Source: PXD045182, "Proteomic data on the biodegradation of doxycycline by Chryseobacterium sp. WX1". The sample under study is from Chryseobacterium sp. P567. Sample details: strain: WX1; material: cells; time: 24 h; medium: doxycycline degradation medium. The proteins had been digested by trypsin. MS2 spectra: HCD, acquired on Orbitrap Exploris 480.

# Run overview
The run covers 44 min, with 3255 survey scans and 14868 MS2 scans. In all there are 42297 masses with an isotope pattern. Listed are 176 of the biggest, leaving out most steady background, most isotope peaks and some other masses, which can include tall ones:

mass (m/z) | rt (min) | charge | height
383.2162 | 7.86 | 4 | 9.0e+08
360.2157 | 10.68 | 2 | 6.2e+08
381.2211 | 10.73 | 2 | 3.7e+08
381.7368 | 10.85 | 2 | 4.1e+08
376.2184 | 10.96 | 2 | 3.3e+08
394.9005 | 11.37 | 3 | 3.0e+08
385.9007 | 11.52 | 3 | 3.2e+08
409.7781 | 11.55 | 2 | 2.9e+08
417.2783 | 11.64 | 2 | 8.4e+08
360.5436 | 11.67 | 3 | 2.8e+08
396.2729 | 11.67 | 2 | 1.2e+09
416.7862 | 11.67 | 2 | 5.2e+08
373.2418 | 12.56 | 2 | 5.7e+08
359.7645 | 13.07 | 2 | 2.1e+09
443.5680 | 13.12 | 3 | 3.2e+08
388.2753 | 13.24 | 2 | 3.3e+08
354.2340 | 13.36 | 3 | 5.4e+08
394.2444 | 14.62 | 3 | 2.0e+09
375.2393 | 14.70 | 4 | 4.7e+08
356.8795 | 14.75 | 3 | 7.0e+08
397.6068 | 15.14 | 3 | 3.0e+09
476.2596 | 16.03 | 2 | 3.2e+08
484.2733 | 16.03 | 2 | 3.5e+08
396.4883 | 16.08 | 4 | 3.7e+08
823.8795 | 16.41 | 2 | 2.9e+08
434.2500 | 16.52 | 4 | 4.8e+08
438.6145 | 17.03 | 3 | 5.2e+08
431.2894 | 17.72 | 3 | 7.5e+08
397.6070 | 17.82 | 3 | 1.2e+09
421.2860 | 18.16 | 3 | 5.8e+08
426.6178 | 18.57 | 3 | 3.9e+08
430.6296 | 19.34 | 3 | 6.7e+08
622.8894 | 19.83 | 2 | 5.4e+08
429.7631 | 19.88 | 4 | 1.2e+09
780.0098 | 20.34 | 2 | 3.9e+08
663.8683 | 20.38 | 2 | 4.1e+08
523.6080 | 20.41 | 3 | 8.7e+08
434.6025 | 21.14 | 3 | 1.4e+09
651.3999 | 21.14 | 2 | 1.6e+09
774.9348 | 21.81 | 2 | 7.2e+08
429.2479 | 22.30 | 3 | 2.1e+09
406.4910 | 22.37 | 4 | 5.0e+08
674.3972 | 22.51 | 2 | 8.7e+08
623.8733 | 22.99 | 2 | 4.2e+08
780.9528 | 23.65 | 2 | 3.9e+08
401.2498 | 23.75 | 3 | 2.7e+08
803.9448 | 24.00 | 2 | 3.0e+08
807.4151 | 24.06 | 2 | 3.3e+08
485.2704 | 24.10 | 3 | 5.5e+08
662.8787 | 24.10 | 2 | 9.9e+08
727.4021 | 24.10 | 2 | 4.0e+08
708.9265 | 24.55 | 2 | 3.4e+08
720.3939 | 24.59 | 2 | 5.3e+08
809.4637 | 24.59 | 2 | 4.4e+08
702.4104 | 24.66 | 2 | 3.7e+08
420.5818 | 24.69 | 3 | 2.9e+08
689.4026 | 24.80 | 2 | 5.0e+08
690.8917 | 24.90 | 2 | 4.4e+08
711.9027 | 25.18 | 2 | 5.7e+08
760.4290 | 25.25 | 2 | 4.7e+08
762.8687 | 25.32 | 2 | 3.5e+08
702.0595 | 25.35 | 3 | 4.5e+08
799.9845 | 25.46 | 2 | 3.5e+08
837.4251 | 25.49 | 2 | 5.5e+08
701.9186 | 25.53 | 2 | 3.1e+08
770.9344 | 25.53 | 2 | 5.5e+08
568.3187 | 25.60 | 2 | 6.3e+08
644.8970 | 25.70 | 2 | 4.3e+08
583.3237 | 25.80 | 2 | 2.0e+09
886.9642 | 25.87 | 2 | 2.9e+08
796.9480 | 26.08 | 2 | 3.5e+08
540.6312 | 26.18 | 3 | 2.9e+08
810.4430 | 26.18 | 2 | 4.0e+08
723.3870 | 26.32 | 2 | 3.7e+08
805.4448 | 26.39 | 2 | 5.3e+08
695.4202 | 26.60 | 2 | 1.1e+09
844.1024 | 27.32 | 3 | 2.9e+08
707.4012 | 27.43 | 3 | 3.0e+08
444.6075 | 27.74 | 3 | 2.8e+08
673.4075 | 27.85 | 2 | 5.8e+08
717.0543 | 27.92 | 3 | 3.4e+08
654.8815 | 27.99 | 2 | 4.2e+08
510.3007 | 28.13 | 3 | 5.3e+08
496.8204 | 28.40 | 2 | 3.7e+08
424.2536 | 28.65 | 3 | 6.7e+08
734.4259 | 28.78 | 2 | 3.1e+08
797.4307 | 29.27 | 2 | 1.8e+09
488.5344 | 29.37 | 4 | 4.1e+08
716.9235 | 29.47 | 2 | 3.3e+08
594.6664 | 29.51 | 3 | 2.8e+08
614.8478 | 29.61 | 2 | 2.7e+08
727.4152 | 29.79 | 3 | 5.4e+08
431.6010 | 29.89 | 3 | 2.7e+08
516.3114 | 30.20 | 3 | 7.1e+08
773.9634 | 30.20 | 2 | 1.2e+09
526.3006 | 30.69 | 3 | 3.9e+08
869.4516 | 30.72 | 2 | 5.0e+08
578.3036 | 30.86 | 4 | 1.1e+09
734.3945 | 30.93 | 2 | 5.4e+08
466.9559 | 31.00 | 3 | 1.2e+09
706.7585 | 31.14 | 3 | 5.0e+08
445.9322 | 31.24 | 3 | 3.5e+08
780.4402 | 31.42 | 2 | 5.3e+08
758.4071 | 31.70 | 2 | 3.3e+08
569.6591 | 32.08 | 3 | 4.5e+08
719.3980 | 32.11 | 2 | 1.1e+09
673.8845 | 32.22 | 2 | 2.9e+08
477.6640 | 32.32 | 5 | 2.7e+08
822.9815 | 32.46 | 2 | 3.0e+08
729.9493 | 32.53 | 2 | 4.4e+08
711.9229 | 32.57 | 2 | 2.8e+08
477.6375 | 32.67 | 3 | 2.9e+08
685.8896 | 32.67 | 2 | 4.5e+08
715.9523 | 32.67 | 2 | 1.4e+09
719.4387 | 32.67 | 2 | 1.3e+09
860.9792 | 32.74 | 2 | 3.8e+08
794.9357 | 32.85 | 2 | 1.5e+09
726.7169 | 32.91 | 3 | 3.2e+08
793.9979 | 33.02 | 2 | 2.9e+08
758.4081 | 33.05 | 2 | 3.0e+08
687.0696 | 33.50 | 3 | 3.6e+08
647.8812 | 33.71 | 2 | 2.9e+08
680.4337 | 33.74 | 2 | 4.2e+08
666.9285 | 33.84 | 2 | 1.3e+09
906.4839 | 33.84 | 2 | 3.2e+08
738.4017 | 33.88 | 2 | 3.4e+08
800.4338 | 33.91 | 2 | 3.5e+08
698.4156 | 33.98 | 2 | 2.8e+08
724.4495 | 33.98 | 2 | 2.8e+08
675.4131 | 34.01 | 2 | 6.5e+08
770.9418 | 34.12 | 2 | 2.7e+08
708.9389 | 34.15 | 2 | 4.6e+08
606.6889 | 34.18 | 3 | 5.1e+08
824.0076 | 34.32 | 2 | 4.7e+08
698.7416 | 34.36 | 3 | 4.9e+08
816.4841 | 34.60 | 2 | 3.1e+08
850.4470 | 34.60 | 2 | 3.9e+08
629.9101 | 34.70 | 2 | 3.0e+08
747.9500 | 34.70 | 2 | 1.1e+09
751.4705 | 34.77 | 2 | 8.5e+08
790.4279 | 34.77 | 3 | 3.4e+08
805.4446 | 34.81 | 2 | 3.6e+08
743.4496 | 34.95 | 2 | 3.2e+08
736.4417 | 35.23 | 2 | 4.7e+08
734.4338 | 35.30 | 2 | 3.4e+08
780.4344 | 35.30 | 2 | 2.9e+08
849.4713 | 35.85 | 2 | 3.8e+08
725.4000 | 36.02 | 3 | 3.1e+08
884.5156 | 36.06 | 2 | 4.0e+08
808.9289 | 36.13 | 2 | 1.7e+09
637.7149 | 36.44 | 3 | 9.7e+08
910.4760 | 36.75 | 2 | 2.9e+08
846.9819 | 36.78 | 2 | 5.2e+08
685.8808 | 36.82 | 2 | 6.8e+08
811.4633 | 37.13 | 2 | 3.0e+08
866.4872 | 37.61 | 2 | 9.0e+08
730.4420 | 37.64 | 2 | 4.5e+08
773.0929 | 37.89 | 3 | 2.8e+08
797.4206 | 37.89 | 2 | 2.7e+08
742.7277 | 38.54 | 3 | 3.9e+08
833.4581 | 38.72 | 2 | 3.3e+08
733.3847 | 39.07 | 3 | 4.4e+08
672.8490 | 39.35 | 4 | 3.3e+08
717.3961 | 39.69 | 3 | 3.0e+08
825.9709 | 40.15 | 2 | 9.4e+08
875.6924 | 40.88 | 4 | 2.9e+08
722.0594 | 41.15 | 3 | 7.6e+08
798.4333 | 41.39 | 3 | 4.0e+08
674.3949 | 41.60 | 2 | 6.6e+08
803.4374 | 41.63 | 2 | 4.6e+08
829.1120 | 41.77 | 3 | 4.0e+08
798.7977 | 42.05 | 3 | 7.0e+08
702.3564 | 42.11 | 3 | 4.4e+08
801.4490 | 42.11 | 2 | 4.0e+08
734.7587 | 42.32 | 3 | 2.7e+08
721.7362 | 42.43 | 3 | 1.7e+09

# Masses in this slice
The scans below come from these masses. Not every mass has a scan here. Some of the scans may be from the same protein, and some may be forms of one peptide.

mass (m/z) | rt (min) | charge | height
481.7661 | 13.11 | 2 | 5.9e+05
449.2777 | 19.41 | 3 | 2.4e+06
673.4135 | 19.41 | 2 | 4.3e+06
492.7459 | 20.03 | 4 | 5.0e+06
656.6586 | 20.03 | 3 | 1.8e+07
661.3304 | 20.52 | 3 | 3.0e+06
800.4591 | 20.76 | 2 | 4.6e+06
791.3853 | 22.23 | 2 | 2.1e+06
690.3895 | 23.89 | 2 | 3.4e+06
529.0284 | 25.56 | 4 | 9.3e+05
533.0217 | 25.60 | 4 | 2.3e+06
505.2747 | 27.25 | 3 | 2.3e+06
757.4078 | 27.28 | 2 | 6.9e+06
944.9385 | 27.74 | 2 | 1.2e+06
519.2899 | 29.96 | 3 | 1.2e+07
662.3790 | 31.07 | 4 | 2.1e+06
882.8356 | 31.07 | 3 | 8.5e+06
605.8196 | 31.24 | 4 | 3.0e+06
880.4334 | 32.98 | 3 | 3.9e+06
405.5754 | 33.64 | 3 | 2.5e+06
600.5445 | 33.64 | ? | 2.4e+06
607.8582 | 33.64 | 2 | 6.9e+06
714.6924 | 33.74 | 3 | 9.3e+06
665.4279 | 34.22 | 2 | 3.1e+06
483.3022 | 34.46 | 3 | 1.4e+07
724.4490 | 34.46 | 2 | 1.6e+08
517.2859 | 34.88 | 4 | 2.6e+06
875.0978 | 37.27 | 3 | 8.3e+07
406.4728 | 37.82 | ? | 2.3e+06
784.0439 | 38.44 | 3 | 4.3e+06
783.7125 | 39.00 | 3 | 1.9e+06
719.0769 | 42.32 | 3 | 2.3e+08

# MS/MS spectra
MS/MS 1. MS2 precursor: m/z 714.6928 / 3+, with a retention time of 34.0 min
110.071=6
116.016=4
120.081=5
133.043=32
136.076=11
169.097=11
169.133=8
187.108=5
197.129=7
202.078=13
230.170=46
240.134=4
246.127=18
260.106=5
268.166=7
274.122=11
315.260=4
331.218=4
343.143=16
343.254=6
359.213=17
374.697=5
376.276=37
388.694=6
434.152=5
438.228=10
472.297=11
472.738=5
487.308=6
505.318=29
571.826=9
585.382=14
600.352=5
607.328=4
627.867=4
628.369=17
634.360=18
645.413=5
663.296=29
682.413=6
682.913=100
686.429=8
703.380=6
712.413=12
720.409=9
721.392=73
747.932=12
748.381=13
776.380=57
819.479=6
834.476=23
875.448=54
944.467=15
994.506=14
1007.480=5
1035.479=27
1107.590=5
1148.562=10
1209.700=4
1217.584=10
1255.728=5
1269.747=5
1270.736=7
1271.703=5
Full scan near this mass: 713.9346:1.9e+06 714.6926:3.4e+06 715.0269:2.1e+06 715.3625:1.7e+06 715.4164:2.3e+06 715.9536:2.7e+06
Fragment ions: y1+ +K[TMT6plex] at 376.28, y2+ +E at 505.32, y3+ +E at 634.36, y4+ +S at 721.39, y5+ +I at 834.48, y6+ +C[Carbamidomethyl] at 994.51, y7+ +L at 1107.59, b1+ +[TMT6plex]-E at 359.21, b4+ +C[Carbamidomethyl]SG at 663.30, b5+ +I at 776.38, b6+ +V at 875.45, b7+ +C[Carbamidomethyl] at 1035.48, b8+ +L at 1148.56, y2-H2O+ at 487.31, y4-H2O+ at 703.38, a1+ at 331.22, a5+ at 748.38, a7+ at 1007.48, int. C[Carbamidomethyl]L-CO at 246.13, int. VC[Carbamidomethyl] at 260.11, int. C[Carbamidomethyl]L at 274.12, int. C[Carbamidomethyl]LC[Carbamidomethyl] at 434.15, immonium C(cam) at 133.04, whole tag at 230.17
ID: [TMT6plex]-EC[Carbamidomethyl]SGIVC[Carbamidomethyl]LC[Carbamidomethyl]ISEEK[TMT6plex]
Reliability: 99%

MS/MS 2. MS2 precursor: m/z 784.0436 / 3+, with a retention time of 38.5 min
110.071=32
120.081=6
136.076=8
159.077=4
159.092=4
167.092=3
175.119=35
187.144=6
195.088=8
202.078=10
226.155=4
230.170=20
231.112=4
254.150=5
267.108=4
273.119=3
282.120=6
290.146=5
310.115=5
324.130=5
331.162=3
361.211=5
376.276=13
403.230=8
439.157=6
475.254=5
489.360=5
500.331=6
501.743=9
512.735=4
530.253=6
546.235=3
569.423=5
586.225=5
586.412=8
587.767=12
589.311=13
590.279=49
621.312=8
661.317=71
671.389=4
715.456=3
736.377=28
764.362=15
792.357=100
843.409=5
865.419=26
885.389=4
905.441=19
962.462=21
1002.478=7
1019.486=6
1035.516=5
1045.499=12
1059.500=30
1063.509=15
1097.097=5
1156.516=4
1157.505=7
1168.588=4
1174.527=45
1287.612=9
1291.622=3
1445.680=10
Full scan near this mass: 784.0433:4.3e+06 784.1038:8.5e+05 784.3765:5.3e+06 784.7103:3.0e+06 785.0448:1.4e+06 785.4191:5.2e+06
Fragment ions: y1+ +R at 175.12, y2+ +D at 290.15, y3+ +I at 403.23, y4+ +W at 589.31, y5+ +F at 736.38, y6+ +E at 865.42, y7+ +H at 1002.48, y7++ at 501.74, y8+ +G at 1059.50, y8++ at 530.25, y9+ +N[Deamidated] at 1174.53, y9++ at 587.77, y10+ +I at 1287.61, y12+ +GT at 1445.68, b1+ +[TMT6plex]-M at 361.21, b2+ +N at 475.25, b3+ +D at 590.28, b4+ +A at 661.32, b5+ +M at 792.36, b6+ +I at 905.44, b7+ +G at 962.46, b8+ +T at 1063.51, b10+ +IN[Deamidated] at 1291.62, y2-NH3+ at 273.12, y9-H2O+ at 1156.52, y9-NH3+ at 1157.51, b8-H2O+ at 1045.50, a5+ at 764.36, a8+ at 1035.52, int. GT at 159.08, int. GH-CO at 167.09, int. GH at 195.09, int. HE at 267.11, int. N[Deamidated]GH at 310.12, int. GHE at 324.13, int. N[Deamidated]GHE at 439.16, immonium H at 110.07, immonium F at 120.08, immonium W at 159.09, whole tag at 230.17
ID: [TMT6plex]-MNDAMIGTIN[Deamidated]GHEFWIDR
Reliability: 99%

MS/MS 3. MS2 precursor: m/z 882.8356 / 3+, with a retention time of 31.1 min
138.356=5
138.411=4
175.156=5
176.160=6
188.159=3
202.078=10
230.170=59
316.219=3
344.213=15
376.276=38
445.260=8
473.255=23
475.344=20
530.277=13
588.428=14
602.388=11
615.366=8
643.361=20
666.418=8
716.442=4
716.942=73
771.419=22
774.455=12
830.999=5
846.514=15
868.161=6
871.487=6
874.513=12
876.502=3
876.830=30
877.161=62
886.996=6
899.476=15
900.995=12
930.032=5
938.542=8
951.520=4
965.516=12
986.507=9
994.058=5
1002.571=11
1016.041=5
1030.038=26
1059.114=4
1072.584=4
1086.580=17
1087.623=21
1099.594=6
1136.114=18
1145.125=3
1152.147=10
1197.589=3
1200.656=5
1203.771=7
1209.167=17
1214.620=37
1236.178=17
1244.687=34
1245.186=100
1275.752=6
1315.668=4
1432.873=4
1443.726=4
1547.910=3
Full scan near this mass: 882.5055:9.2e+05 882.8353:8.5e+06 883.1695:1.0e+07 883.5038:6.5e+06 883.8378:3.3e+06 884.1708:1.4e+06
Fragment ions: y1+ +K[TMT6plex] at 376.28, y2+ +V at 475.34, y3+ +I at 588.43, y5+ +EE at 846.51, y6+ +K[TMT6plex] at 1203.77, y6++ at 602.39, y7++ +Q at 666.42, y8+ +T at 1432.87, y8++ at 716.94, y9+ +D at 1547.91, y9++ at 774.46, y10++ +L at 831.00, y11++ +S at 874.51, y12++ +Q at 938.54, y13++ +Q at 1002.57, y14++ +L at 1059.11, y15++ +G at 1087.62, y16++ +E at 1152.15, b1+ +[TMT6plex]-N at 344.21, b2+ +E at 473.26, b3+ +G at 530.28, b4+ +L at 643.36, b5+ +Q at 771.42, b6+ +Q at 899.48, b7+ +S at 986.51, b8+ +L at 1099.59, b9+ +D at 1214.62, b10+ +T at 1315.67, b11+ +Q at 1443.73, b12++ +K[TMT6plex] at 901.00, b13++ +E at 965.52, b14++ +E at 1030.04, b15++ +I at 1086.58, b16++ +V at 1136.11, y12-NH3++ at 930.03, y13-NH3++ at 994.06, b9-NH3+ at 1197.59, a1+ at 316.22, a2+ at 445.26, a4+ at 615.37, a6+ at 871.49, prec-H2O+++ at 876.83, prec-NH3+++ at 877.16, whole tag at 230.17
ID: [TMT6plex]-NEGLQQSLDTQK[TMT6plex]EEIVK[TMT6plex]
Reliability: 99%

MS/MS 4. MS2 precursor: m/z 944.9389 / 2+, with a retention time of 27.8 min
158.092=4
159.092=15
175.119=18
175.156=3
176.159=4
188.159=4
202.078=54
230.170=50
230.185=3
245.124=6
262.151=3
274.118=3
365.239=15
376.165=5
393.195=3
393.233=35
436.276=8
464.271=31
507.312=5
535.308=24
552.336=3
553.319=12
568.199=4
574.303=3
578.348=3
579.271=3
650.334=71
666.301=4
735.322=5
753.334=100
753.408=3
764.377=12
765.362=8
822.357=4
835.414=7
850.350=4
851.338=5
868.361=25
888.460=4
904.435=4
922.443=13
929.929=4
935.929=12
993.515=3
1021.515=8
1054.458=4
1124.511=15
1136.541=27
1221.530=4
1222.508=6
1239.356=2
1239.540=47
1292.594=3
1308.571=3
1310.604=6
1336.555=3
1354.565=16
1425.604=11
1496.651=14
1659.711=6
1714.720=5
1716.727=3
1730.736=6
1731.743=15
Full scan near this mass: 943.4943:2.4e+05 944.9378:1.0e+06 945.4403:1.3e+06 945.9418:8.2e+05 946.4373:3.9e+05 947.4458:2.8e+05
Fragment ions: y1+ +R at 175.12, y2+ +S at 262.15, y3+ +M at 393.20, y4+ +W at 579.27, y5+ +S at 666.30, y6+ +S at 753.33, y7+ +N[Deamidated] at 868.36, y9+ +SV at 1054.46, y11+ +NA at 1239.54, y12+ +N[Deamidated] at 1354.57, y13+ +A at 1425.60, y14+ +A at 1496.65, b1+ +[TMT6plex]-Y at 393.23, b2+ +A at 464.27, b3+ +A at 535.31, b4+ +N[Deamidated] at 650.33, b5+ +N at 764.38, b6+ +A at 835.41, b7+ +S at 922.44, b8+ +V at 1021.52, b9+ +N[Deamidated] at 1136.54, b11+ +SS at 1310.60, y1-NH3+ at 158.09, y2-NH3+ at 245.12, y3-NH3+ at 376.17, y6-H2O+ at 735.32, y7-H2O+ at 850.35, y7-NH3+ at 851.34, y11-H2O+ at 1221.53, y11-NH3+ at 1222.51, y12-H2O+ at 1336.56, b7-H2O+ at 904.44, b11-H2O+ at 1292.59, a1+ at 365.24, a2+ at 436.28, a3+ at 507.31, a8+ at 993.52, prec-H2O++ at 935.93, int. SW at 274.12, immonium W at 159.09, whole tag at 230.17
ID: [TMT6plex]-YAAN[Deamidated]NASVN[Deamidated]SSWMSR
Reliability: 99%

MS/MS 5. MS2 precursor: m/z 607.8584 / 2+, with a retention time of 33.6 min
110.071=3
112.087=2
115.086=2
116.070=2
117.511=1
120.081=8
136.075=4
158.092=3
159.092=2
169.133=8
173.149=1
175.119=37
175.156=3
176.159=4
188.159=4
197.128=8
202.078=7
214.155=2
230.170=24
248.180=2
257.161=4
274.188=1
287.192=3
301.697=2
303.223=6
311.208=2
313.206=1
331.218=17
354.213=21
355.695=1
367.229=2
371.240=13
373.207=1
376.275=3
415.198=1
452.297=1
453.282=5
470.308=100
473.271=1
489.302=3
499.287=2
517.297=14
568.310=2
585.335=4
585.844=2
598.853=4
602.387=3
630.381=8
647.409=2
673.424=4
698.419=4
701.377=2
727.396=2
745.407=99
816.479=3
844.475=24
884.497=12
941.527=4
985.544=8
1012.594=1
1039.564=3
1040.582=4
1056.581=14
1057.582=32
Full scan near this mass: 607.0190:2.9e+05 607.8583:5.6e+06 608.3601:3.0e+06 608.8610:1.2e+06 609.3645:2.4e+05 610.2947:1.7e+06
Fragment ions: y1+ +R at 175.12, y2+ +V at 274.19, y3+ +P at 371.24, y4+ +V at 470.31, y5+ +D at 585.34, y6+ +I at 698.42, y7+ +W at 884.50, b1+ +[TMT6plex]-T at 331.22, b2+ +W at 517.30, b3+ +I at 630.38, b4+ +D at 745.41, b5+ +V at 844.48, b6+ +P at 941.53, y1-NH3+ at 158.09, y2-NH3+ at 257.16, y3-NH3+ at 354.21, y4-H2O+ at 452.30, y4-NH3+ at 453.28, y5-NH3+ at 568.31, b2-H2O+ at 499.29, b4-H2O+ at 727.40, a1+ at 303.22, a2+ at 489.30, a3+ at 602.39, a5+ at 816.48, prec-H2O++ at 598.85, int. VP-CO at 169.13, int. VP at 197.13, int. WID at 415.20, immonium R-NH3 at 112.09, immonium W at 159.09, whole tag at 230.17
ID: [TMT6plex]-TWIDVPVR
Reliability: 99%

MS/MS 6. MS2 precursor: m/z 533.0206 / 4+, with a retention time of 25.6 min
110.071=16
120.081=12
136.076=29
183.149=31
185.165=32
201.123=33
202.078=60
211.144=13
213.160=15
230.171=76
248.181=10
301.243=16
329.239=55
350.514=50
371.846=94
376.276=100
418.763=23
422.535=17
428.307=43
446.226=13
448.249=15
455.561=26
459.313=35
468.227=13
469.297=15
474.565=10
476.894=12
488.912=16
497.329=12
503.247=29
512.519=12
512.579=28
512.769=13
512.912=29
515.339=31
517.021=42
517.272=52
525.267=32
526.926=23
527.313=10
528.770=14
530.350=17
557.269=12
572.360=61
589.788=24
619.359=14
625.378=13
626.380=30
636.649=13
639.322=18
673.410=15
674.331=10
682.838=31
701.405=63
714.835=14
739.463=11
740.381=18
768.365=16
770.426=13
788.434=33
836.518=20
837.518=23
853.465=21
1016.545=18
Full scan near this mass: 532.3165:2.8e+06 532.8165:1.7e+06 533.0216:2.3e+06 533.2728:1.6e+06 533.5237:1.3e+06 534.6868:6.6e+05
Fragment ions: none
ID: no peptide assigned

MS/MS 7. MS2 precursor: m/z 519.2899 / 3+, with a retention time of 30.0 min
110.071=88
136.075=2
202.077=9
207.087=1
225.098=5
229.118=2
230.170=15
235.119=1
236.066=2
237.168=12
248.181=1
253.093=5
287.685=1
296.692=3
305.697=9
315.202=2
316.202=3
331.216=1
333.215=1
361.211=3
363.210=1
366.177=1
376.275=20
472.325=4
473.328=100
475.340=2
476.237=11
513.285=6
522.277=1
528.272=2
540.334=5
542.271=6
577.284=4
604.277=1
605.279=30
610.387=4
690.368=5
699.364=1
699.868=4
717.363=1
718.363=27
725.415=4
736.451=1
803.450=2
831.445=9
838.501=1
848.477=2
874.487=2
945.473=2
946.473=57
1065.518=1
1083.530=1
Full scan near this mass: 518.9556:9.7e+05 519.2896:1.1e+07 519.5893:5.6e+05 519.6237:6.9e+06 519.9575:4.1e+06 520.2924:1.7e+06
Fragment ions: y1+ +K[TMT6plex] at 376.28, y2+ +P at 473.33, y2++ at 237.17, y3+ +H at 610.39, y3++ at 305.70, y4+ +D at 725.42, y4++ at 363.21, y5+ +L at 838.50, b1+ +[TMT6plex]-M at 361.21, b2+ +D at 476.24, b3+ +E at 605.28, b4+ +I at 718.36, b5+ +L at 831.45, b6+ +D at 946.47, b7+ +H at 1083.53, b7++ at 542.27, b7-H2O+ at 1065.52, a1+ at 333.22, a3+ at 577.28, a4+ at 690.37, a5+ at 803.45, prec-H2O+++ at 513.29, int. DH-CO at 225.10, int. LD at 229.12, int. HP at 235.12, int. DH at 253.09, int. LDH at 366.18, immonium H at 110.07, whole tag at 230.17
ID: [TMT6plex]-MDEILDHPK[TMT6plex]
Reliability: 99%

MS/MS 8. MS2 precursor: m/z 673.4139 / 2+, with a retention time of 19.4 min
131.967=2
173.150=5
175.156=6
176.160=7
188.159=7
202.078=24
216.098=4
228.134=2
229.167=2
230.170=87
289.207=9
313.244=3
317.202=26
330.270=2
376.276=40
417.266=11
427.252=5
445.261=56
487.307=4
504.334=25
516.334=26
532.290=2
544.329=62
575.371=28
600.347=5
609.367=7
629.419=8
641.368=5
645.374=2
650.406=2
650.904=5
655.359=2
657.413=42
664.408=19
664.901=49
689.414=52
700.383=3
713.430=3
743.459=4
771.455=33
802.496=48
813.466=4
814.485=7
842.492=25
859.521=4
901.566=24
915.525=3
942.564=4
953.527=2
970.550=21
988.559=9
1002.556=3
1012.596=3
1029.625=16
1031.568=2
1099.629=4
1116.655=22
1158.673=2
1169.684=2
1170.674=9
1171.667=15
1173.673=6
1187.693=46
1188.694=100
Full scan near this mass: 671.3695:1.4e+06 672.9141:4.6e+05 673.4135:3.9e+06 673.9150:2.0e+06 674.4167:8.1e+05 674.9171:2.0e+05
Fragment ions: y1+ +K[TMT6plex] at 376.28, y2+ +Q at 504.33, y3+ +A at 575.37, y4+ +N at 689.41, y5+ +I at 802.50, y6+ +V at 901.57, y7+ +Q at 1029.63, b1+ +[TMT6plex]-S at 317.20, b2+ +Q at 445.26, b3+ +V at 544.33, b4+ +I at 657.41, b5+ +N at 771.46, b6+ +A at 842.49, b7+ +Q at 970.55, y2-NH3+ at 487.31, y7-NH3+ at 1012.60, b2-H2O+ at 427.25, b7-NH3+ at 953.53, a1+ at 289.21, a2+ at 417.27, a3+ at 516.33, a4+ at 629.42, a5+ at 743.46, prec-H2O++ at 664.41, prec-NH3++ at 664.90, int. QV at 228.13, whole tag at 230.17
ID: [TMT6plex]-SQVINAQK[TMT6plex]
Reliability: 99%

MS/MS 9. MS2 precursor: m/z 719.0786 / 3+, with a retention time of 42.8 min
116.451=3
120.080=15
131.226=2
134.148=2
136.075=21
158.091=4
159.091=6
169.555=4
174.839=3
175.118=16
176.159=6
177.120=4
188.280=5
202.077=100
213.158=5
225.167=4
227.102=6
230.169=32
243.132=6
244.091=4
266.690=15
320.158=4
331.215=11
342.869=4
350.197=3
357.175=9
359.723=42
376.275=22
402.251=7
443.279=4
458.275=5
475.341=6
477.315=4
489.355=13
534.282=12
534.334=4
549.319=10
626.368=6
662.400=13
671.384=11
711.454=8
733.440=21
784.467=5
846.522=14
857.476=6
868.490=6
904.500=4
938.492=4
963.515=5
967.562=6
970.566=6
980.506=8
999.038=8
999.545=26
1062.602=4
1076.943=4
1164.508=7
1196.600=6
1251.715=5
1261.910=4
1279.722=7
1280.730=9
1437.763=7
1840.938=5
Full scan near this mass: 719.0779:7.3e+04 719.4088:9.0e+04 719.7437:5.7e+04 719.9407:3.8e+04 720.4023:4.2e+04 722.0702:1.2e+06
Fragment ions: y1+ +R at 175.12, y2++ +K[TMT6plex] at 266.69, y4++ +GE at 359.72, y6+ +AD at 904.50, y7++ +Y at 534.28, y8+ +E at 1196.60, b1+ +[TMT6plex]-T at 331.22, b2+ +A at 402.25, b3+ +F at 549.32, b4+ +I at 662.40, b5+ +A at 733.44, b6+ +L at 846.52, b9+ +LEY at 1251.72, b11+ +AD at 1437.76, y1-NH3+ at 158.09, int. ADG at 244.09, immonium F at 120.08, immonium Y at 136.08, whole tag at 230.17
ID: [TMT6plex]-TAFIALLEYADGEK[TMT6plex]R
Reliability: 99%

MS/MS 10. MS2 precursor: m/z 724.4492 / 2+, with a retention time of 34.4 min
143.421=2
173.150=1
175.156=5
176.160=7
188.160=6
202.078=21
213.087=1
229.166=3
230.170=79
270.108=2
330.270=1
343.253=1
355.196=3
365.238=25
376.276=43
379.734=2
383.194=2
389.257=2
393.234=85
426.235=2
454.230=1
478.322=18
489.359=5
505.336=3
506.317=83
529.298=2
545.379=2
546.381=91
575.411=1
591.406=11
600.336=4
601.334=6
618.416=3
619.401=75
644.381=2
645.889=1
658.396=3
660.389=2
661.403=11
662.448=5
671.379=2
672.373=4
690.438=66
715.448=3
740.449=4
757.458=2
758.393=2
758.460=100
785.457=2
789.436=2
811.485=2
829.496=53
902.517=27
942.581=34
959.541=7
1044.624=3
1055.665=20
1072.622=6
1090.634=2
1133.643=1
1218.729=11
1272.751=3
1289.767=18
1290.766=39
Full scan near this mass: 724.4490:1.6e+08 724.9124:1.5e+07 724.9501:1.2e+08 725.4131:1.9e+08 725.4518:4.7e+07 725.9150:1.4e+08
Fragment ions: y1+ +K[TMT6plex] at 376.28, y2+ +I at 489.36, y3+ +G at 546.38, y4+ +N[Deamidated] at 661.40, y5+ +P at 758.46, y5++ at 379.73, y6+ +A at 829.50, y7+ +I at 942.58, y8+ +I at 1055.67, b1+ +[TMT6plex]-Y at 393.23, b2+ +I at 506.32, b3+ +I at 619.40, b4+ +A at 690.44, b6+ +PN[Deamidated] at 902.52, b7+ +G at 959.54, b8+ +I at 1072.62, y4-NH3+ at 644.38, a1+ at 365.24, a2+ at 478.32, a3+ at 591.41, a8+ at 1044.62, prec-H2O++ at 715.45, int. PN[Deamidated] at 213.09, int. PN[Deamidated]G at 270.11, int. PN[Deamidated]GI at 383.19, whole tag at 230.17
ID: [TMT6plex]-YIIAPN[Deamidated]GIK[TMT6plex]
Reliability: 99%

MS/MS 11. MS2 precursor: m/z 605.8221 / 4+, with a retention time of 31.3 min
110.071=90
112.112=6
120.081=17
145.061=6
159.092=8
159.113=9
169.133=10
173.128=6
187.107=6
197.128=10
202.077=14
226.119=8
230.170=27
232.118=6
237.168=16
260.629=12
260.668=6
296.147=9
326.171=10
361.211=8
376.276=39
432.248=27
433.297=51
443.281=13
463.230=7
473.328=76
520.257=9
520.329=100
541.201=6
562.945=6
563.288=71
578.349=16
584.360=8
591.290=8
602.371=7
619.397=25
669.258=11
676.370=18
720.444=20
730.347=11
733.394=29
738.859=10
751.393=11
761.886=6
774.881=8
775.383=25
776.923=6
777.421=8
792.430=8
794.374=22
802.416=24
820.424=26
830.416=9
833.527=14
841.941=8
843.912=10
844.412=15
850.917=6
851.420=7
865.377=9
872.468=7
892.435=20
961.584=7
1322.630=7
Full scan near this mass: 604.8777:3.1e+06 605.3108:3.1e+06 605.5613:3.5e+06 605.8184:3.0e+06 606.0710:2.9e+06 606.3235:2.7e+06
Fragment ions: y1+ +K[TMT6plex] at 376.28, y2+ +G at 433.30, y3+ +S at 520.33, y3++ at 260.67, y4+ +V at 619.40, y5+ +T at 720.44, y6+ +L at 833.53, y7+ +Q at 961.58, y12++ at 751.39, b1+ +[TMT6plex]-M at 361.21, b2+ +A at 432.25, b3+ +M at 563.29, b4+ +I at 676.37, b5+ +G at 733.39, b6+ +S at 820.42, b11+ at 1322.63, b12++ +H at 730.35, b13++ +Q at 794.37, b14++ +L at 850.92, y4-NH3+ at 602.37, b6-H2O+ at 802.42, b15-H2O++ at 892.44, a6+ at 792.43, int. GS at 145.06, int. SV-CO at 159.11, int. SV at 187.11, immonium H at 110.07, whole tag at 230.17, b14++ isotope at 851.42
ID: [TMT6plex]-MAMIGSVSNSDHQLTVSGK[TMT6plex]
Reliability: 99%

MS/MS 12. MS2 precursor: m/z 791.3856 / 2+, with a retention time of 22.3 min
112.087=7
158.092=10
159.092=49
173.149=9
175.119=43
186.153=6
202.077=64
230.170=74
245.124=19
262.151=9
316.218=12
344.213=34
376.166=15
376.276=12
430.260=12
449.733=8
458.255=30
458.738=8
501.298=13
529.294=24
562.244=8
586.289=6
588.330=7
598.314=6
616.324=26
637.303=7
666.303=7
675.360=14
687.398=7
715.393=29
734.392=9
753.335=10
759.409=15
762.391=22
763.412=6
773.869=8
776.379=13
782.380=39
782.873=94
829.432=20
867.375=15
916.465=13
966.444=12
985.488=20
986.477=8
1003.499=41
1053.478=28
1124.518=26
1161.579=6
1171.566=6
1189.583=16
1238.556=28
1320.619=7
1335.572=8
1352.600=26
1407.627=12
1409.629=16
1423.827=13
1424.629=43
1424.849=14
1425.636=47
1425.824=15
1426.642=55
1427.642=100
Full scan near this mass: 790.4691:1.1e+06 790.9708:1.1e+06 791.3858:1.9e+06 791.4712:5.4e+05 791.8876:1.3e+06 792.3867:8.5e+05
Relative to scan 4, the neutral mass is about 307.11 Da lighter. Recurring here: scan 4's y1+, y2+, y5+ and y6+. Moved by the same mass: that scan's b9+ to 829.43 (b6+ here), b11+ to 1003.50 (b8+ here).
Fragment ions: y1+ +R at 175.12, y2+ +S at 262.15, y5+ +SWM at 666.30, y6+ +S at 753.34, y7+ +N at 867.38, y8+ +V at 966.44, y9+ +S at 1053.48, y10+ +A at 1124.52, y11+ +N at 1238.56, b1+ +[TMT6plex]-N at 344.21, b2+ +N at 458.26, b3+ +A at 529.29, b4+ +S at 616.32, b5+ +V at 715.39, b6+ +N at 829.43, b7+ +S at 916.47, b8+ +S at 1003.50, b9+ +W at 1189.58, b10+ +M at 1320.62, y1-NH3+ at 158.09, y2-NH3+ at 245.12, y3-NH3+ at 376.17, y4-NH3+ at 562.24, b4-H2O+ at 598.31, b8-H2O+ at 985.49, b8-NH3+ at 986.48, b9-H2O+ at 1171.57, a1+ at 316.22, a2+ at 430.26, a3+ at 501.30, a4+ at 588.33, a5+ at 687.40, a9+ at 1161.58, prec-H2O++ at 782.38, prec-NH3++ at 782.87, immonium R-NH3 at 112.09, immonium W at 159.09, whole tag at 230.17
ID: [TMT6plex]-NNASVNSSWMSR
Reliability: 99%

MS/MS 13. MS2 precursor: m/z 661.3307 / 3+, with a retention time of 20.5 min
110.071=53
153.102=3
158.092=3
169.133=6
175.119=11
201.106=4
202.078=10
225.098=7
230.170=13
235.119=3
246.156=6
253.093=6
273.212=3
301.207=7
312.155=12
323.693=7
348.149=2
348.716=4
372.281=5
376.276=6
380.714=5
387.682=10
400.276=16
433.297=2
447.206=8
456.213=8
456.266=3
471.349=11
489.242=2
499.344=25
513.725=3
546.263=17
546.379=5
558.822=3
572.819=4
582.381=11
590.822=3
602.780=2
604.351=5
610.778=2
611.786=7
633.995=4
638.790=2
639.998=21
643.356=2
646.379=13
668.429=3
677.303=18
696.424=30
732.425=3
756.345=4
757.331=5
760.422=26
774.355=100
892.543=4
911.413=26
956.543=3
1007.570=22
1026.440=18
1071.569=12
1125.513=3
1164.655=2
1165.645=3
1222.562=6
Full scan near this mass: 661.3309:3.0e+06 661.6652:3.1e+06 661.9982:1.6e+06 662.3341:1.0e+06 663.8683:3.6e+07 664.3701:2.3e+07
Fragment ions: y1+ +R at 175.12, y5+ at 489.24, y6+ +G at 546.26, y7+ +M at 677.30, y8+ +P at 774.36, y8++ at 387.68, y9+ +H at 911.41, y9++ at 456.21, y10+ +D at 1026.44, y10++ at 513.73, y11+ +V at 1125.51, y12+ +P at 1222.56, y12++ at 611.79, b1+ +[TMT6plex]-A at 301.21, b2+ +V at 400.28, b3+ +V at 499.34, b4+ +M[Oxidation] at 646.38, b5+ +N at 760.42, b7+ +PV at 956.54, b8+ +D at 1071.57, y1-NH3+ at 158.09, y8-H2O+ at 756.35, y8-NH3+ at 757.33, y9-H2O++ at 447.21, y12-H2O++ at 602.78, b4-CH4SO+ at 582.38, b5-CH4SO+ at 696.42, b7-CH4SO+ at 892.54, b8-CH4SO+ at 1007.57, a1+ at 273.21, a2+ at 372.28, a3+ at 471.35, a5+ at 732.43, prec-CH4SO+++ at 640.00, int. DH-CO at 225.10, int. HP at 235.12, int. DH at 253.09, int. PVD at 312.16, immonium H at 110.07, whole tag at 230.17
ID: [TMT6plex]-AVVM[Oxidation]NPVDHPMGGGE[Methyl]GR
Reliability: 85%

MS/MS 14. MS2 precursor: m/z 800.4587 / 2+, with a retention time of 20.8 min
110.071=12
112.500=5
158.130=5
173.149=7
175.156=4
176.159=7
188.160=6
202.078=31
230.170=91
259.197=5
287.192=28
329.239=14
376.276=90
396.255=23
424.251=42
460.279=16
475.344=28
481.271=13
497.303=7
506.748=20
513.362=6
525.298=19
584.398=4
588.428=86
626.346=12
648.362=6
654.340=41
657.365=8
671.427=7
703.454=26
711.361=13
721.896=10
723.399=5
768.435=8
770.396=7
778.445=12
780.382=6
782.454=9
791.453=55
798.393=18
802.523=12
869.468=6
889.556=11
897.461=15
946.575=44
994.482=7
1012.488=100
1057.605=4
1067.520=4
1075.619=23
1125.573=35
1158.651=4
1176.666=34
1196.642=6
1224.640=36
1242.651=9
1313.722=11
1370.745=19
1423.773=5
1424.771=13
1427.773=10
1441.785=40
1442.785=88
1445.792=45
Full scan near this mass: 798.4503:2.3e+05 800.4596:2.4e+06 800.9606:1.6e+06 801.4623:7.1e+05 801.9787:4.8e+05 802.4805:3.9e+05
Fragment ions: y1+ +K[TMT6plex] at 376.28, y2+ +V at 475.34, y3+ +L at 588.43, y4+ +D at 703.45, y5+ +V at 802.52, y6+ +S at 889.56, y7+ +G at 946.58, y8+ +E at 1075.62, y9+ +T at 1176.67, y10+ +H at 1313.72, y10++ at 657.37, b1+ +[TMT6plex]-G at 287.19, b2+ +H at 424.25, b3+ +T at 525.30, b4+ +E at 654.34, b5+ +G at 711.36, b6+ +S at 798.39, b7+ +V at 897.46, b8+ +D at 1012.49, b8++ at 506.75, b9+ +L at 1125.57, b10+ +V at 1224.64, y8-H2O+ at 1057.61, y9-H2O+ at 1158.65, y10-H2O++ at 648.36, b6-H2O+ at 780.38, b8-H2O+ at 994.48, a1+ at 259.20, a2+ at 396.26, a3+ at 497.30, a4+ at 626.35, a6+ at 770.40, a7+ at 869.47, a10+ at 1196.64, prec-H2O++ at 791.45, immonium H at 110.07, whole tag at 230.17
ID: [TMT6plex]-GHTEGSVDLVK[TMT6plex]
Reliability: 99%

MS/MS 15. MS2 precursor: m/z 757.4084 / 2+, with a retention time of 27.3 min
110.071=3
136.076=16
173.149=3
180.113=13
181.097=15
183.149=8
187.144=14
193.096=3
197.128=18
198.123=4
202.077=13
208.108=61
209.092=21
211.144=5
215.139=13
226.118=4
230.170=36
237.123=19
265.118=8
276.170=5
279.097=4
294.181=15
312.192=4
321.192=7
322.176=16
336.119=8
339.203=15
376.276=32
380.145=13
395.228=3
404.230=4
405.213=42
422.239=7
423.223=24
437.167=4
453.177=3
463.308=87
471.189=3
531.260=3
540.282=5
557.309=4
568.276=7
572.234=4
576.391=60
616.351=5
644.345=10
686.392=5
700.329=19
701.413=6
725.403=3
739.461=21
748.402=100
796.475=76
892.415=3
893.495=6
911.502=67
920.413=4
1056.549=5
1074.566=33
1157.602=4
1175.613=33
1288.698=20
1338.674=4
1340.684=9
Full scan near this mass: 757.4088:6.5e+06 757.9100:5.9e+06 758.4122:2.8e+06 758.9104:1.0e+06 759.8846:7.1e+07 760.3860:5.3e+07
Fragment ions: y1+ +K[TMT6plex] at 376.28, y2+ +S at 463.31, y3+ +I at 576.39, y4+ +Y at 739.46, y5+ +G at 796.48, y6+ +D at 911.50, y7+ +Y at 1074.57, y8+ +T at 1175.61, y9+ +I at 1288.70, b2+ +QP at 226.12, b3+ +I at 339.20, y6-H2O+ at 893.50, y7-H2O+ at 1056.55, y8-H2O+ at 1157.60, b2-H2O+ at 208.11, b2-NH3+ at 209.09, b3-H2O+ at 321.19, b3-NH3+ at 322.18, b4-H2O+ at 422.24, b4-NH3+ at 423.22, b6-H2O+ at 700.33, b8-H2O+ at 920.41, a2+ at 198.12, prec-H2O++ at 748.40, int. PI-CO at 183.15, int. IT-CO at 187.14, int. IT-H2O at 197.13, int. PI at 211.14, int. IT at 215.14, int. TY-CO at 237.12, int. TY at 265.12, int. YD at 279.10, int. PIT-H2O at 294.18, int. PIT at 312.19, int. YDG at 336.12, int. TYD at 380.15, int. TYDG at 437.17, immonium Y at 136.08, whole tag at 230.17
ID: QPITYDGYISK[TMT6plex]
Reliability: 99%

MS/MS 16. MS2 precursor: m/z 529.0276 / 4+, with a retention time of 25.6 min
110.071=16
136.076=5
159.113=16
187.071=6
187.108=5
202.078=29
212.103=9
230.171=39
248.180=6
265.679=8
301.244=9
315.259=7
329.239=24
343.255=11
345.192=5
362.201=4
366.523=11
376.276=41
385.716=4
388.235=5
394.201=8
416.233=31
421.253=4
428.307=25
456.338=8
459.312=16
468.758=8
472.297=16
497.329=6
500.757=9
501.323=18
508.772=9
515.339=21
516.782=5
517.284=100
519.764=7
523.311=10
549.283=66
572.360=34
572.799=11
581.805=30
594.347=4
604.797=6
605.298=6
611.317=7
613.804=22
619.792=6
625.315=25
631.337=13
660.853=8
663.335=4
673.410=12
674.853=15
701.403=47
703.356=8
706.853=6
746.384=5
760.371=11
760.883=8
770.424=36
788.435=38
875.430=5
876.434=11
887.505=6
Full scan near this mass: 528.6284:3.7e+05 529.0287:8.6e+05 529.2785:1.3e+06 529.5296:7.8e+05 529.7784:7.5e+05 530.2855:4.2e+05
Fragment ions: none
ID: no reliable match

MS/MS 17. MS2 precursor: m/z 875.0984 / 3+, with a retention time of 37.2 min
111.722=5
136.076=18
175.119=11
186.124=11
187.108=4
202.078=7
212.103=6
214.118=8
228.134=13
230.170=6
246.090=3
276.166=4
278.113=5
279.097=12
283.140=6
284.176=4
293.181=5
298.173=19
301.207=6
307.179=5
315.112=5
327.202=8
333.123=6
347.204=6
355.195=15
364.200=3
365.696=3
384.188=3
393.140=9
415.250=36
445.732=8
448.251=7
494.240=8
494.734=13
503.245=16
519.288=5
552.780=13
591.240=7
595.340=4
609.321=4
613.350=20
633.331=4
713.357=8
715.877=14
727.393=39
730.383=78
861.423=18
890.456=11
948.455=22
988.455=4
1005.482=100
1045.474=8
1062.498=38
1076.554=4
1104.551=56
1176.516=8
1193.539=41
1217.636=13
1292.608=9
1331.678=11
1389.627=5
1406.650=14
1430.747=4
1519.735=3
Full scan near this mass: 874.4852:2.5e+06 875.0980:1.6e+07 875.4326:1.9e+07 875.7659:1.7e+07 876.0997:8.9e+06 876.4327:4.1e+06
Fragment ions: y1+ +R at 175.12, y2+ +T at 276.17, y3+ +A at 347.20, y4+ +T at 448.25, y5+ +A at 519.29, y6+ +N at 633.33, y7+ +P at 730.38, y7++ at 365.70, y8+ +M at 861.42, y9+ +S at 948.46, y10+ +N at 1062.50, y11+ +M at 1193.54, y12+ +V at 1292.61, y13+ +N at 1406.65, y14+ +I at 1519.74, b1+ +[TMT6plex]-A at 301.21, b2+ +N at 415.25, b4+ +PT at 613.35, b5+ +N at 727.39, b6+ +Y at 890.46, b7+ +D at 1005.48, b8+ +V at 1104.55, b9+ +I at 1217.64, b10+ +N at 1331.68, b11+ +V at 1430.75, y7-NH3+ at 713.36, y10-NH3+ at 1045.47, y11-NH3+ at 1176.52, y13-NH3+ at 1389.63, b4-H2O+ at 595.34, b7-NH3+ at 988.46, a8+ at 1076.55, int. NV-CO at 186.12, int. NP at 212.10, int. NV at 214.12, int. IN at 228.13, int. MN at 246.09, int. NY at 278.11, int. YD at 279.10, int. PNA at 283.14, int. MNS-H2O at 315.11, int. VIN at 327.20, int. MNS at 333.12, int. PNAT at 384.19, int. NYD at 393.14, int. PTNYD at 591.24, immonium Y at 136.08, whole tag at 230.17
ID: [TMT6plex]-ANPTNYDVINVMNSMPNATATR
Reliability: 99%

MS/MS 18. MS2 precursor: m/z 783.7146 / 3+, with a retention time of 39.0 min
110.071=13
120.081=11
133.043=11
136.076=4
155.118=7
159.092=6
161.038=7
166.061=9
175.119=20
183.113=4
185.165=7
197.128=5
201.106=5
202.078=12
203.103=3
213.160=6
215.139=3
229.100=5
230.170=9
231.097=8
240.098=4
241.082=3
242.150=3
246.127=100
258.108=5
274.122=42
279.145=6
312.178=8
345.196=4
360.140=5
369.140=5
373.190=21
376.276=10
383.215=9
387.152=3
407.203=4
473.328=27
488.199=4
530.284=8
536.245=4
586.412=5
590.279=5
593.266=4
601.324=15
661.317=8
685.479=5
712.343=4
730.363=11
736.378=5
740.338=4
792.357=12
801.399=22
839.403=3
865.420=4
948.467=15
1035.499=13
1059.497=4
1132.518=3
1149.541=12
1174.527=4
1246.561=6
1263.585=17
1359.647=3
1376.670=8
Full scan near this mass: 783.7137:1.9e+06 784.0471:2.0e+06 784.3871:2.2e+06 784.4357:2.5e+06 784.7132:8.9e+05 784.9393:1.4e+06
Relative to scan 2, the neutral mass is about 0.99 Da lighter. The peaks in common include scan 2's b3+, b4+, b5+, y1+, y5+, y6+ and y8+.
Fragment ions: y1+ +R at 175.12, y5+ at 736.38, y6+ +E at 865.42, y8+ +GH at 1059.50, b3+ +[TMT6plex]-MND at 590.28, b4+ +A at 661.32, b5+ +M at 792.36, immonium H at 110.07, immonium F at 120.08, immonium W at 159.09, whole tag at 230.17
ID: [TMT6plex]-MNDAMIGTINGHEFWIDR
Reliability: 90%

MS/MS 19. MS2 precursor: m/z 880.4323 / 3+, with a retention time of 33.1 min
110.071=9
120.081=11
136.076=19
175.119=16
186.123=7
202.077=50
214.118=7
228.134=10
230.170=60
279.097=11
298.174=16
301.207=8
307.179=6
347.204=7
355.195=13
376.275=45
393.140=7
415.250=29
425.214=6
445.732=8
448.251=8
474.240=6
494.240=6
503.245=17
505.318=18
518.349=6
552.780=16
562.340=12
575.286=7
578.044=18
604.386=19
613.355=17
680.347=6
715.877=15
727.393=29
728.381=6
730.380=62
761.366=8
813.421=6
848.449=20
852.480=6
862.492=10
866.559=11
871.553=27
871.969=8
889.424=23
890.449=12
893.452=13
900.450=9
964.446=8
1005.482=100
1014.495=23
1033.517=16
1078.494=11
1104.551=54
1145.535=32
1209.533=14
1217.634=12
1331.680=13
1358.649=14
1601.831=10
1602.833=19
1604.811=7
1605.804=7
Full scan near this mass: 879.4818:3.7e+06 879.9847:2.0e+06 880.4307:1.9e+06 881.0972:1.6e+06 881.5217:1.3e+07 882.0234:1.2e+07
Compared with scan 17, this peptide measures about 16.00 Da heavier. The peaks in common include scan 17's b7+, b8+, b9+, b10+, y1+, y3+, y4+ and y7+. Moved by the same mass: scan 17's y9+ to 964.45, y10+ to 1078.49, y11+ to 1209.53.
Fragment ions: y1+ +R at 175.12, y3+ +AT at 347.20, y4+ +T at 448.25, y7+ +PNA at 730.38, y9+ +SM[Oxidation] at 964.45, y10+ +N at 1078.49, y11+ +M at 1209.53, b1+ +[TMT6plex]-A at 301.21, b2+ +N at 415.25, b4+ +PT at 613.36, b5+ +N at 727.39, b6+ +Y at 890.45, b7+ +D at 1005.48, b8+ +V at 1104.55, b9+ +I at 1217.63, b10+ +N at 1331.68, y8-CH4SO+ at 813.42, y9-CH4SO+ at 900.45, y10-CH4SO+ at 1014.50, y11-CH4SO+ at 1145.54, y13-CH4SO+ at 1358.65, int. NYD at 393.14, immonium Y at 136.08, whole tag at 230.17
ID: [TMT6plex]-ANPTNYDVINVMNSM[Oxidation]PNATATR
Reliability: 99%

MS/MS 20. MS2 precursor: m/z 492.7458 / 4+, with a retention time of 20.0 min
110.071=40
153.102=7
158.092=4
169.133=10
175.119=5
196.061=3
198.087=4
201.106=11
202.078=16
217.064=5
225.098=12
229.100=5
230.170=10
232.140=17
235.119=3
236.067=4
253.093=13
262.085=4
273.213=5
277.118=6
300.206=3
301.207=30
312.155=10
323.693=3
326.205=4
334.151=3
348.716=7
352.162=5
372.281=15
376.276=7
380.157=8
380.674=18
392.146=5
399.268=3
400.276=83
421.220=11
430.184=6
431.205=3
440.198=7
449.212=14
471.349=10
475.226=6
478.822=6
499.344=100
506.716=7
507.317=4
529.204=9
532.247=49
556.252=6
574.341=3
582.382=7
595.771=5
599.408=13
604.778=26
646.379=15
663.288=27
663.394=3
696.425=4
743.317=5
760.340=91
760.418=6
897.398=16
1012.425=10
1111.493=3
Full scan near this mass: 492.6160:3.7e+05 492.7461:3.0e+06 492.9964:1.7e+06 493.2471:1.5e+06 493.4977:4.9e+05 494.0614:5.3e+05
Compared with scan 13, the neutral mass is about 14.02 Da lighter. The peaks in common include that scan's b1+, b2+, b3+, b4+, b5+ and y1+. Moved by the same mass, divided by the ion's charge: that scan's y5+ to 475.23, y6+ to 532.25, y7+ to 663.29, y8+ to 760.34, y8++ to 380.67.
Fragment ions: y1+ +R at 175.12, y2+ +G at 232.14, y5+ +GGE at 475.23, y6+ +G at 532.25, y7+ +M at 663.29, y8+ +P at 760.34, y8++ at 380.67, y9+ +H at 897.40, y10+ +D at 1012.43, y10++ at 506.72, y11+ +V at 1111.49, y11++ at 556.25, y12++ +P at 604.78, b1+ +[TMT6plex]-A at 301.21, b2+ +V at 400.28, b3+ +V at 499.34, b4+ +M[Oxidation] at 646.38, b5+ +N at 760.42, y1-NH3+ at 158.09, y8-NH3+ at 743.32, y9-H2O++ at 440.20, y12-H2O++ at 595.77, b4-CH4SO+ at 582.38, b5-CH4SO+ at 696.43, a1+ at 273.21, a2+ at 372.28, a3+ at 471.35, int. PM-CO at 201.11, int. DH-CO at 225.10, int. PM at 229.10, int. HP at 235.12, int. DH at 253.09, int. M[Oxidation]N at 262.09, int. PVD at 312.16, int. VDH at 352.16, int. PVDH at 449.21, int. PMGGGE at 529.20, immonium H at 110.07, whole tag at 230.17
ID: [TMT6plex]-AVVM[Oxidation]NPVDHPMGGGEGR
Reliability: 99%

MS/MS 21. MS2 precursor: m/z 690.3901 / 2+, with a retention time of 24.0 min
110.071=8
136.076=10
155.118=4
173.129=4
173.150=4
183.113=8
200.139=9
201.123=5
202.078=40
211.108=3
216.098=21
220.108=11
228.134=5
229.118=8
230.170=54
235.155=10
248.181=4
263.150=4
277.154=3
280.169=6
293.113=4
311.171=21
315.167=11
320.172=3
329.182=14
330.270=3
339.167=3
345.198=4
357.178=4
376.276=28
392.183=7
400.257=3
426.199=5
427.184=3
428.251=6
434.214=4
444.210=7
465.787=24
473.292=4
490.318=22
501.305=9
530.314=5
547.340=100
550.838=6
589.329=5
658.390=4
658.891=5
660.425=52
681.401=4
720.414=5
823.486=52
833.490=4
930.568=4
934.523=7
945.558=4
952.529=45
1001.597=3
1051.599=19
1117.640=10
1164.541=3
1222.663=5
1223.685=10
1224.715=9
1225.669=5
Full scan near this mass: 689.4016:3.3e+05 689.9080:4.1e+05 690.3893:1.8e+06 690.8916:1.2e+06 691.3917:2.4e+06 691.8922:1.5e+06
Fragment ions: y1+ +K[TMT6plex] at 376.28, y2+ +N at 490.32, y3+ +G at 547.34, y4+ +L at 660.43, y5+ +Y at 823.49, y6+ +E at 952.53, y7+ +V at 1051.60, b2+ +IS at 201.12, b3+ +Q at 329.18, b4+ +V at 428.25, y2-NH3+ at 473.29, y3-NH3+ at 530.31, y6-H2O+ at 934.52, b2-H2O+ at 183.11, b3-H2O+ at 311.17, a2+ at 173.13, a4+ at 400.26, int. QV-CO at 200.14, int. VE-H2O at 211.11, int. SQ at 216.10, int. QV at 228.13, int. VE at 229.12, int. YL at 277.15, int. EY at 293.11, int. SQV at 315.17, int. QVE-H2O at 339.17, int. QVE at 357.18, int. VEY at 392.18, int. SQVE at 444.21, immonium Y at 136.08, whole tag at 230.17
ID: ISQVEYLGNK[TMT6plex]
Reliability: 99%

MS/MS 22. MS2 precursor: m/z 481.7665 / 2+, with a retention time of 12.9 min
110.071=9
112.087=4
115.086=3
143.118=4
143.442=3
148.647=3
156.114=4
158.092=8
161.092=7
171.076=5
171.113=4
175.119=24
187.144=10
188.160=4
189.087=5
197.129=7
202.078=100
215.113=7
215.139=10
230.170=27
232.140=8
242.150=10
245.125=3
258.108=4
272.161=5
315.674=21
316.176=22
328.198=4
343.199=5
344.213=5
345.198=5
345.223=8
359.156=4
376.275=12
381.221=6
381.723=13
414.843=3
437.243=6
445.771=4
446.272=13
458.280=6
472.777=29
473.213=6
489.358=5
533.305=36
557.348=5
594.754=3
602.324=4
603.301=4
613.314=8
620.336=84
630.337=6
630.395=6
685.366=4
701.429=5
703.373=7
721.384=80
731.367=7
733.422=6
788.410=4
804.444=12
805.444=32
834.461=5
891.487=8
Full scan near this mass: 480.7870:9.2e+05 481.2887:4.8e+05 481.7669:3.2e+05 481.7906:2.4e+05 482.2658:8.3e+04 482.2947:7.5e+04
Fragment ions: y1+ +R at 175.12, y2+ +G at 232.14, y3+ +I at 345.22, y4+ +T at 446.27, y5+ +S at 533.31, y6+ +S at 620.34, y7+ +T at 721.38, y8+ +L at 834.46, y9+ +G at 891.49, b3+ +AGL at 242.15, b4+ +T at 343.20, b9+ at 788.41, y1-NH3+ at 158.09, y2-NH3+ at 215.11, y3-NH3+ at 328.20, y6-H2O+ at 602.32, y7-H2O+ at 703.37, y9-H2O++ at 437.24, int. GL-CO at 143.12, int. TS-CO at 161.09, int. TS-H2O at 171.08, int. GL at 171.11, int. LT-CO at 187.14, int. TS at 189.09, int. LT-H2O at 197.13, int. LT at 215.14, int. GLT at 272.16, immonium R-NH3 at 112.09
ID: AGLTSSTIGR
Reliability: 99%

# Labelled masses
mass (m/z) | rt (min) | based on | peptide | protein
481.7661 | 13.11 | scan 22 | AGLTSSTIGR | Succinate dehydrogenase cytochrome b subunit (A0A411DI09)
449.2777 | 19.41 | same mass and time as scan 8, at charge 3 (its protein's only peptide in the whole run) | [TMT6plex]-SQVINAQK[TMT6plex] | Uncharacterized protein (A0A411DT91) (rests on one peptide)
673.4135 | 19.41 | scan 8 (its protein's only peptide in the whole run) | [TMT6plex]-SQVINAQK[TMT6plex] | Uncharacterized protein (A0A411DT91) (rests on one peptide)
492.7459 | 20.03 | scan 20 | [TMT6plex]-AVVM[Oxidation]NPVDHPMGGGEGR | rplB
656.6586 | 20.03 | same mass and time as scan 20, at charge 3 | [TMT6plex]-AVVM[Oxidation]NPVDHPMGGGEGR | rplB
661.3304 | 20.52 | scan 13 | [TMT6plex]-AVVM[Oxidation]NPVDHPMGGGE[Methyl]GR | rplB
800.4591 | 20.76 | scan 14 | [TMT6plex]-GHTEGSVDLVK[TMT6plex] | ribB
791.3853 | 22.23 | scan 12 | [TMT6plex]-NNASVNSSWMSR | Succinate dehydrogenase cytochrome b subunit (A0A411DI09)
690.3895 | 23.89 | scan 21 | ISQVEYLGNK[TMT6plex] | Tryptophanase (A0A411DPA8)
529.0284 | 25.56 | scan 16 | no label | -
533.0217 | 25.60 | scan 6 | no label | -
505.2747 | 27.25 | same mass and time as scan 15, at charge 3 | QPITYDGYISK[TMT6plex] | DUF4251 domain-containing protein (A0A411DP49)
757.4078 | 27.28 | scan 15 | QPITYDGYISK[TMT6plex] | DUF4251 domain-containing protein (A0A411DP49)
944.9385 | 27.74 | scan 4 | [TMT6plex]-YAAN[Deamidated]NASVN[Deamidated]SSWMSR | Succinate dehydrogenase cytochrome b subunit (A0A411DI09)
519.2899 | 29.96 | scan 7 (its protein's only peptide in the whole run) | [TMT6plex]-MDEILDHPK[TMT6plex] | Transcriptional regulator MntR (A0A411DMW8) (rests on one peptide)
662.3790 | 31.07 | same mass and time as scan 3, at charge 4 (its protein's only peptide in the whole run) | [TMT6plex]-NEGLQQSLDTQK[TMT6plex]EEIVK[TMT6plex] | DNA recombination protein RmuC (A0A411DNS2) (rests on one peptide)
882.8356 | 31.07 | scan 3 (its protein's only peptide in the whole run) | [TMT6plex]-NEGLQQSLDTQK[TMT6plex]EEIVK[TMT6plex] | DNA recombination protein RmuC (A0A411DNS2) (rests on one peptide)
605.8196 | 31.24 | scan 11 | [TMT6plex]-MAMIGSVSNSDHQLTVSGK[TMT6plex] | rplB
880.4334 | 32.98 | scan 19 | [TMT6plex]-ANPTNYDVINVMNSM[Oxidation]PNATATR | DUF4251 domain-containing protein (A0A411DP49)
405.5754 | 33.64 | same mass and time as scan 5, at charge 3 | [TMT6plex]-TWIDVPVR | MFS transporter (A0A411DIC3)
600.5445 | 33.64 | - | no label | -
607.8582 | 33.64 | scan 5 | [TMT6plex]-TWIDVPVR | MFS transporter (A0A411DIC3)
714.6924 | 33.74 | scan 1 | [TMT6plex]-EC[Carbamidomethyl]SGIVC[Carbamidomethyl]LC[Carbamidomethyl]ISEEK[TMT6plex] | ribB
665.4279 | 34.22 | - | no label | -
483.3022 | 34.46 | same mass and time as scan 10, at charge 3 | [TMT6plex]-YIIAPN[Deamidated]GIK[TMT6plex] | rplB
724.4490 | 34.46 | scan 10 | [TMT6plex]-YIIAPN[Deamidated]GIK[TMT6plex] | rplB
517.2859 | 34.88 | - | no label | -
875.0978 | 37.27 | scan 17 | [TMT6plex]-ANPTNYDVINVMNSMPNATATR | DUF4251 domain-containing protein (A0A411DP49)
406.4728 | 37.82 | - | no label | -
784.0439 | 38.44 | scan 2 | [TMT6plex]-MNDAMIGTIN[Deamidated]GHEFWIDR | DUF779 domain-containing protein (A0A411DJ48)
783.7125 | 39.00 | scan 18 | [TMT6plex]-MNDAMIGTINGHEFWIDR | DUF779 domain-containing protein (A0A411DJ48)
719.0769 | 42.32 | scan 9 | [TMT6plex]-TAFIALLEYADGEK[TMT6plex]R | rplB

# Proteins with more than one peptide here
- Scans 1 and 14: 2 peptides of 3,4-dihydroxy-2-butanone 4-phosphate synthase (ribB, A0A1Z3W4Q5, Chryseobacterium indologenes). These scans cover residues 61-74 and 152-162 of its 215 residues.
- Scans 4, 12 and 22: 3 peptides of Succinate dehydrogenase cytochrome b subunit (EU348_02080, A0A411DI09, Chryseobacterium indologenes). These scans cover residues 2-11 and 90-104 of its 220 residues.
- Scans 9, 10, 11, 13 and 20: 4 peptides of Large ribosomal subunit protein uL2 (rplB, A0A1N7MVM2, Chryseobacterium gambrini). These scans cover residues 88-111, 189-207 and 222-238 of its 273 residues.
- Scans 15, 17 and 19: 2 peptides of DUF4251 domain-containing protein (EU348_13425, A0A411DP49, Chryseobacterium indologenes). These scans cover residues 47-68 and 162-172 of its 182 residues.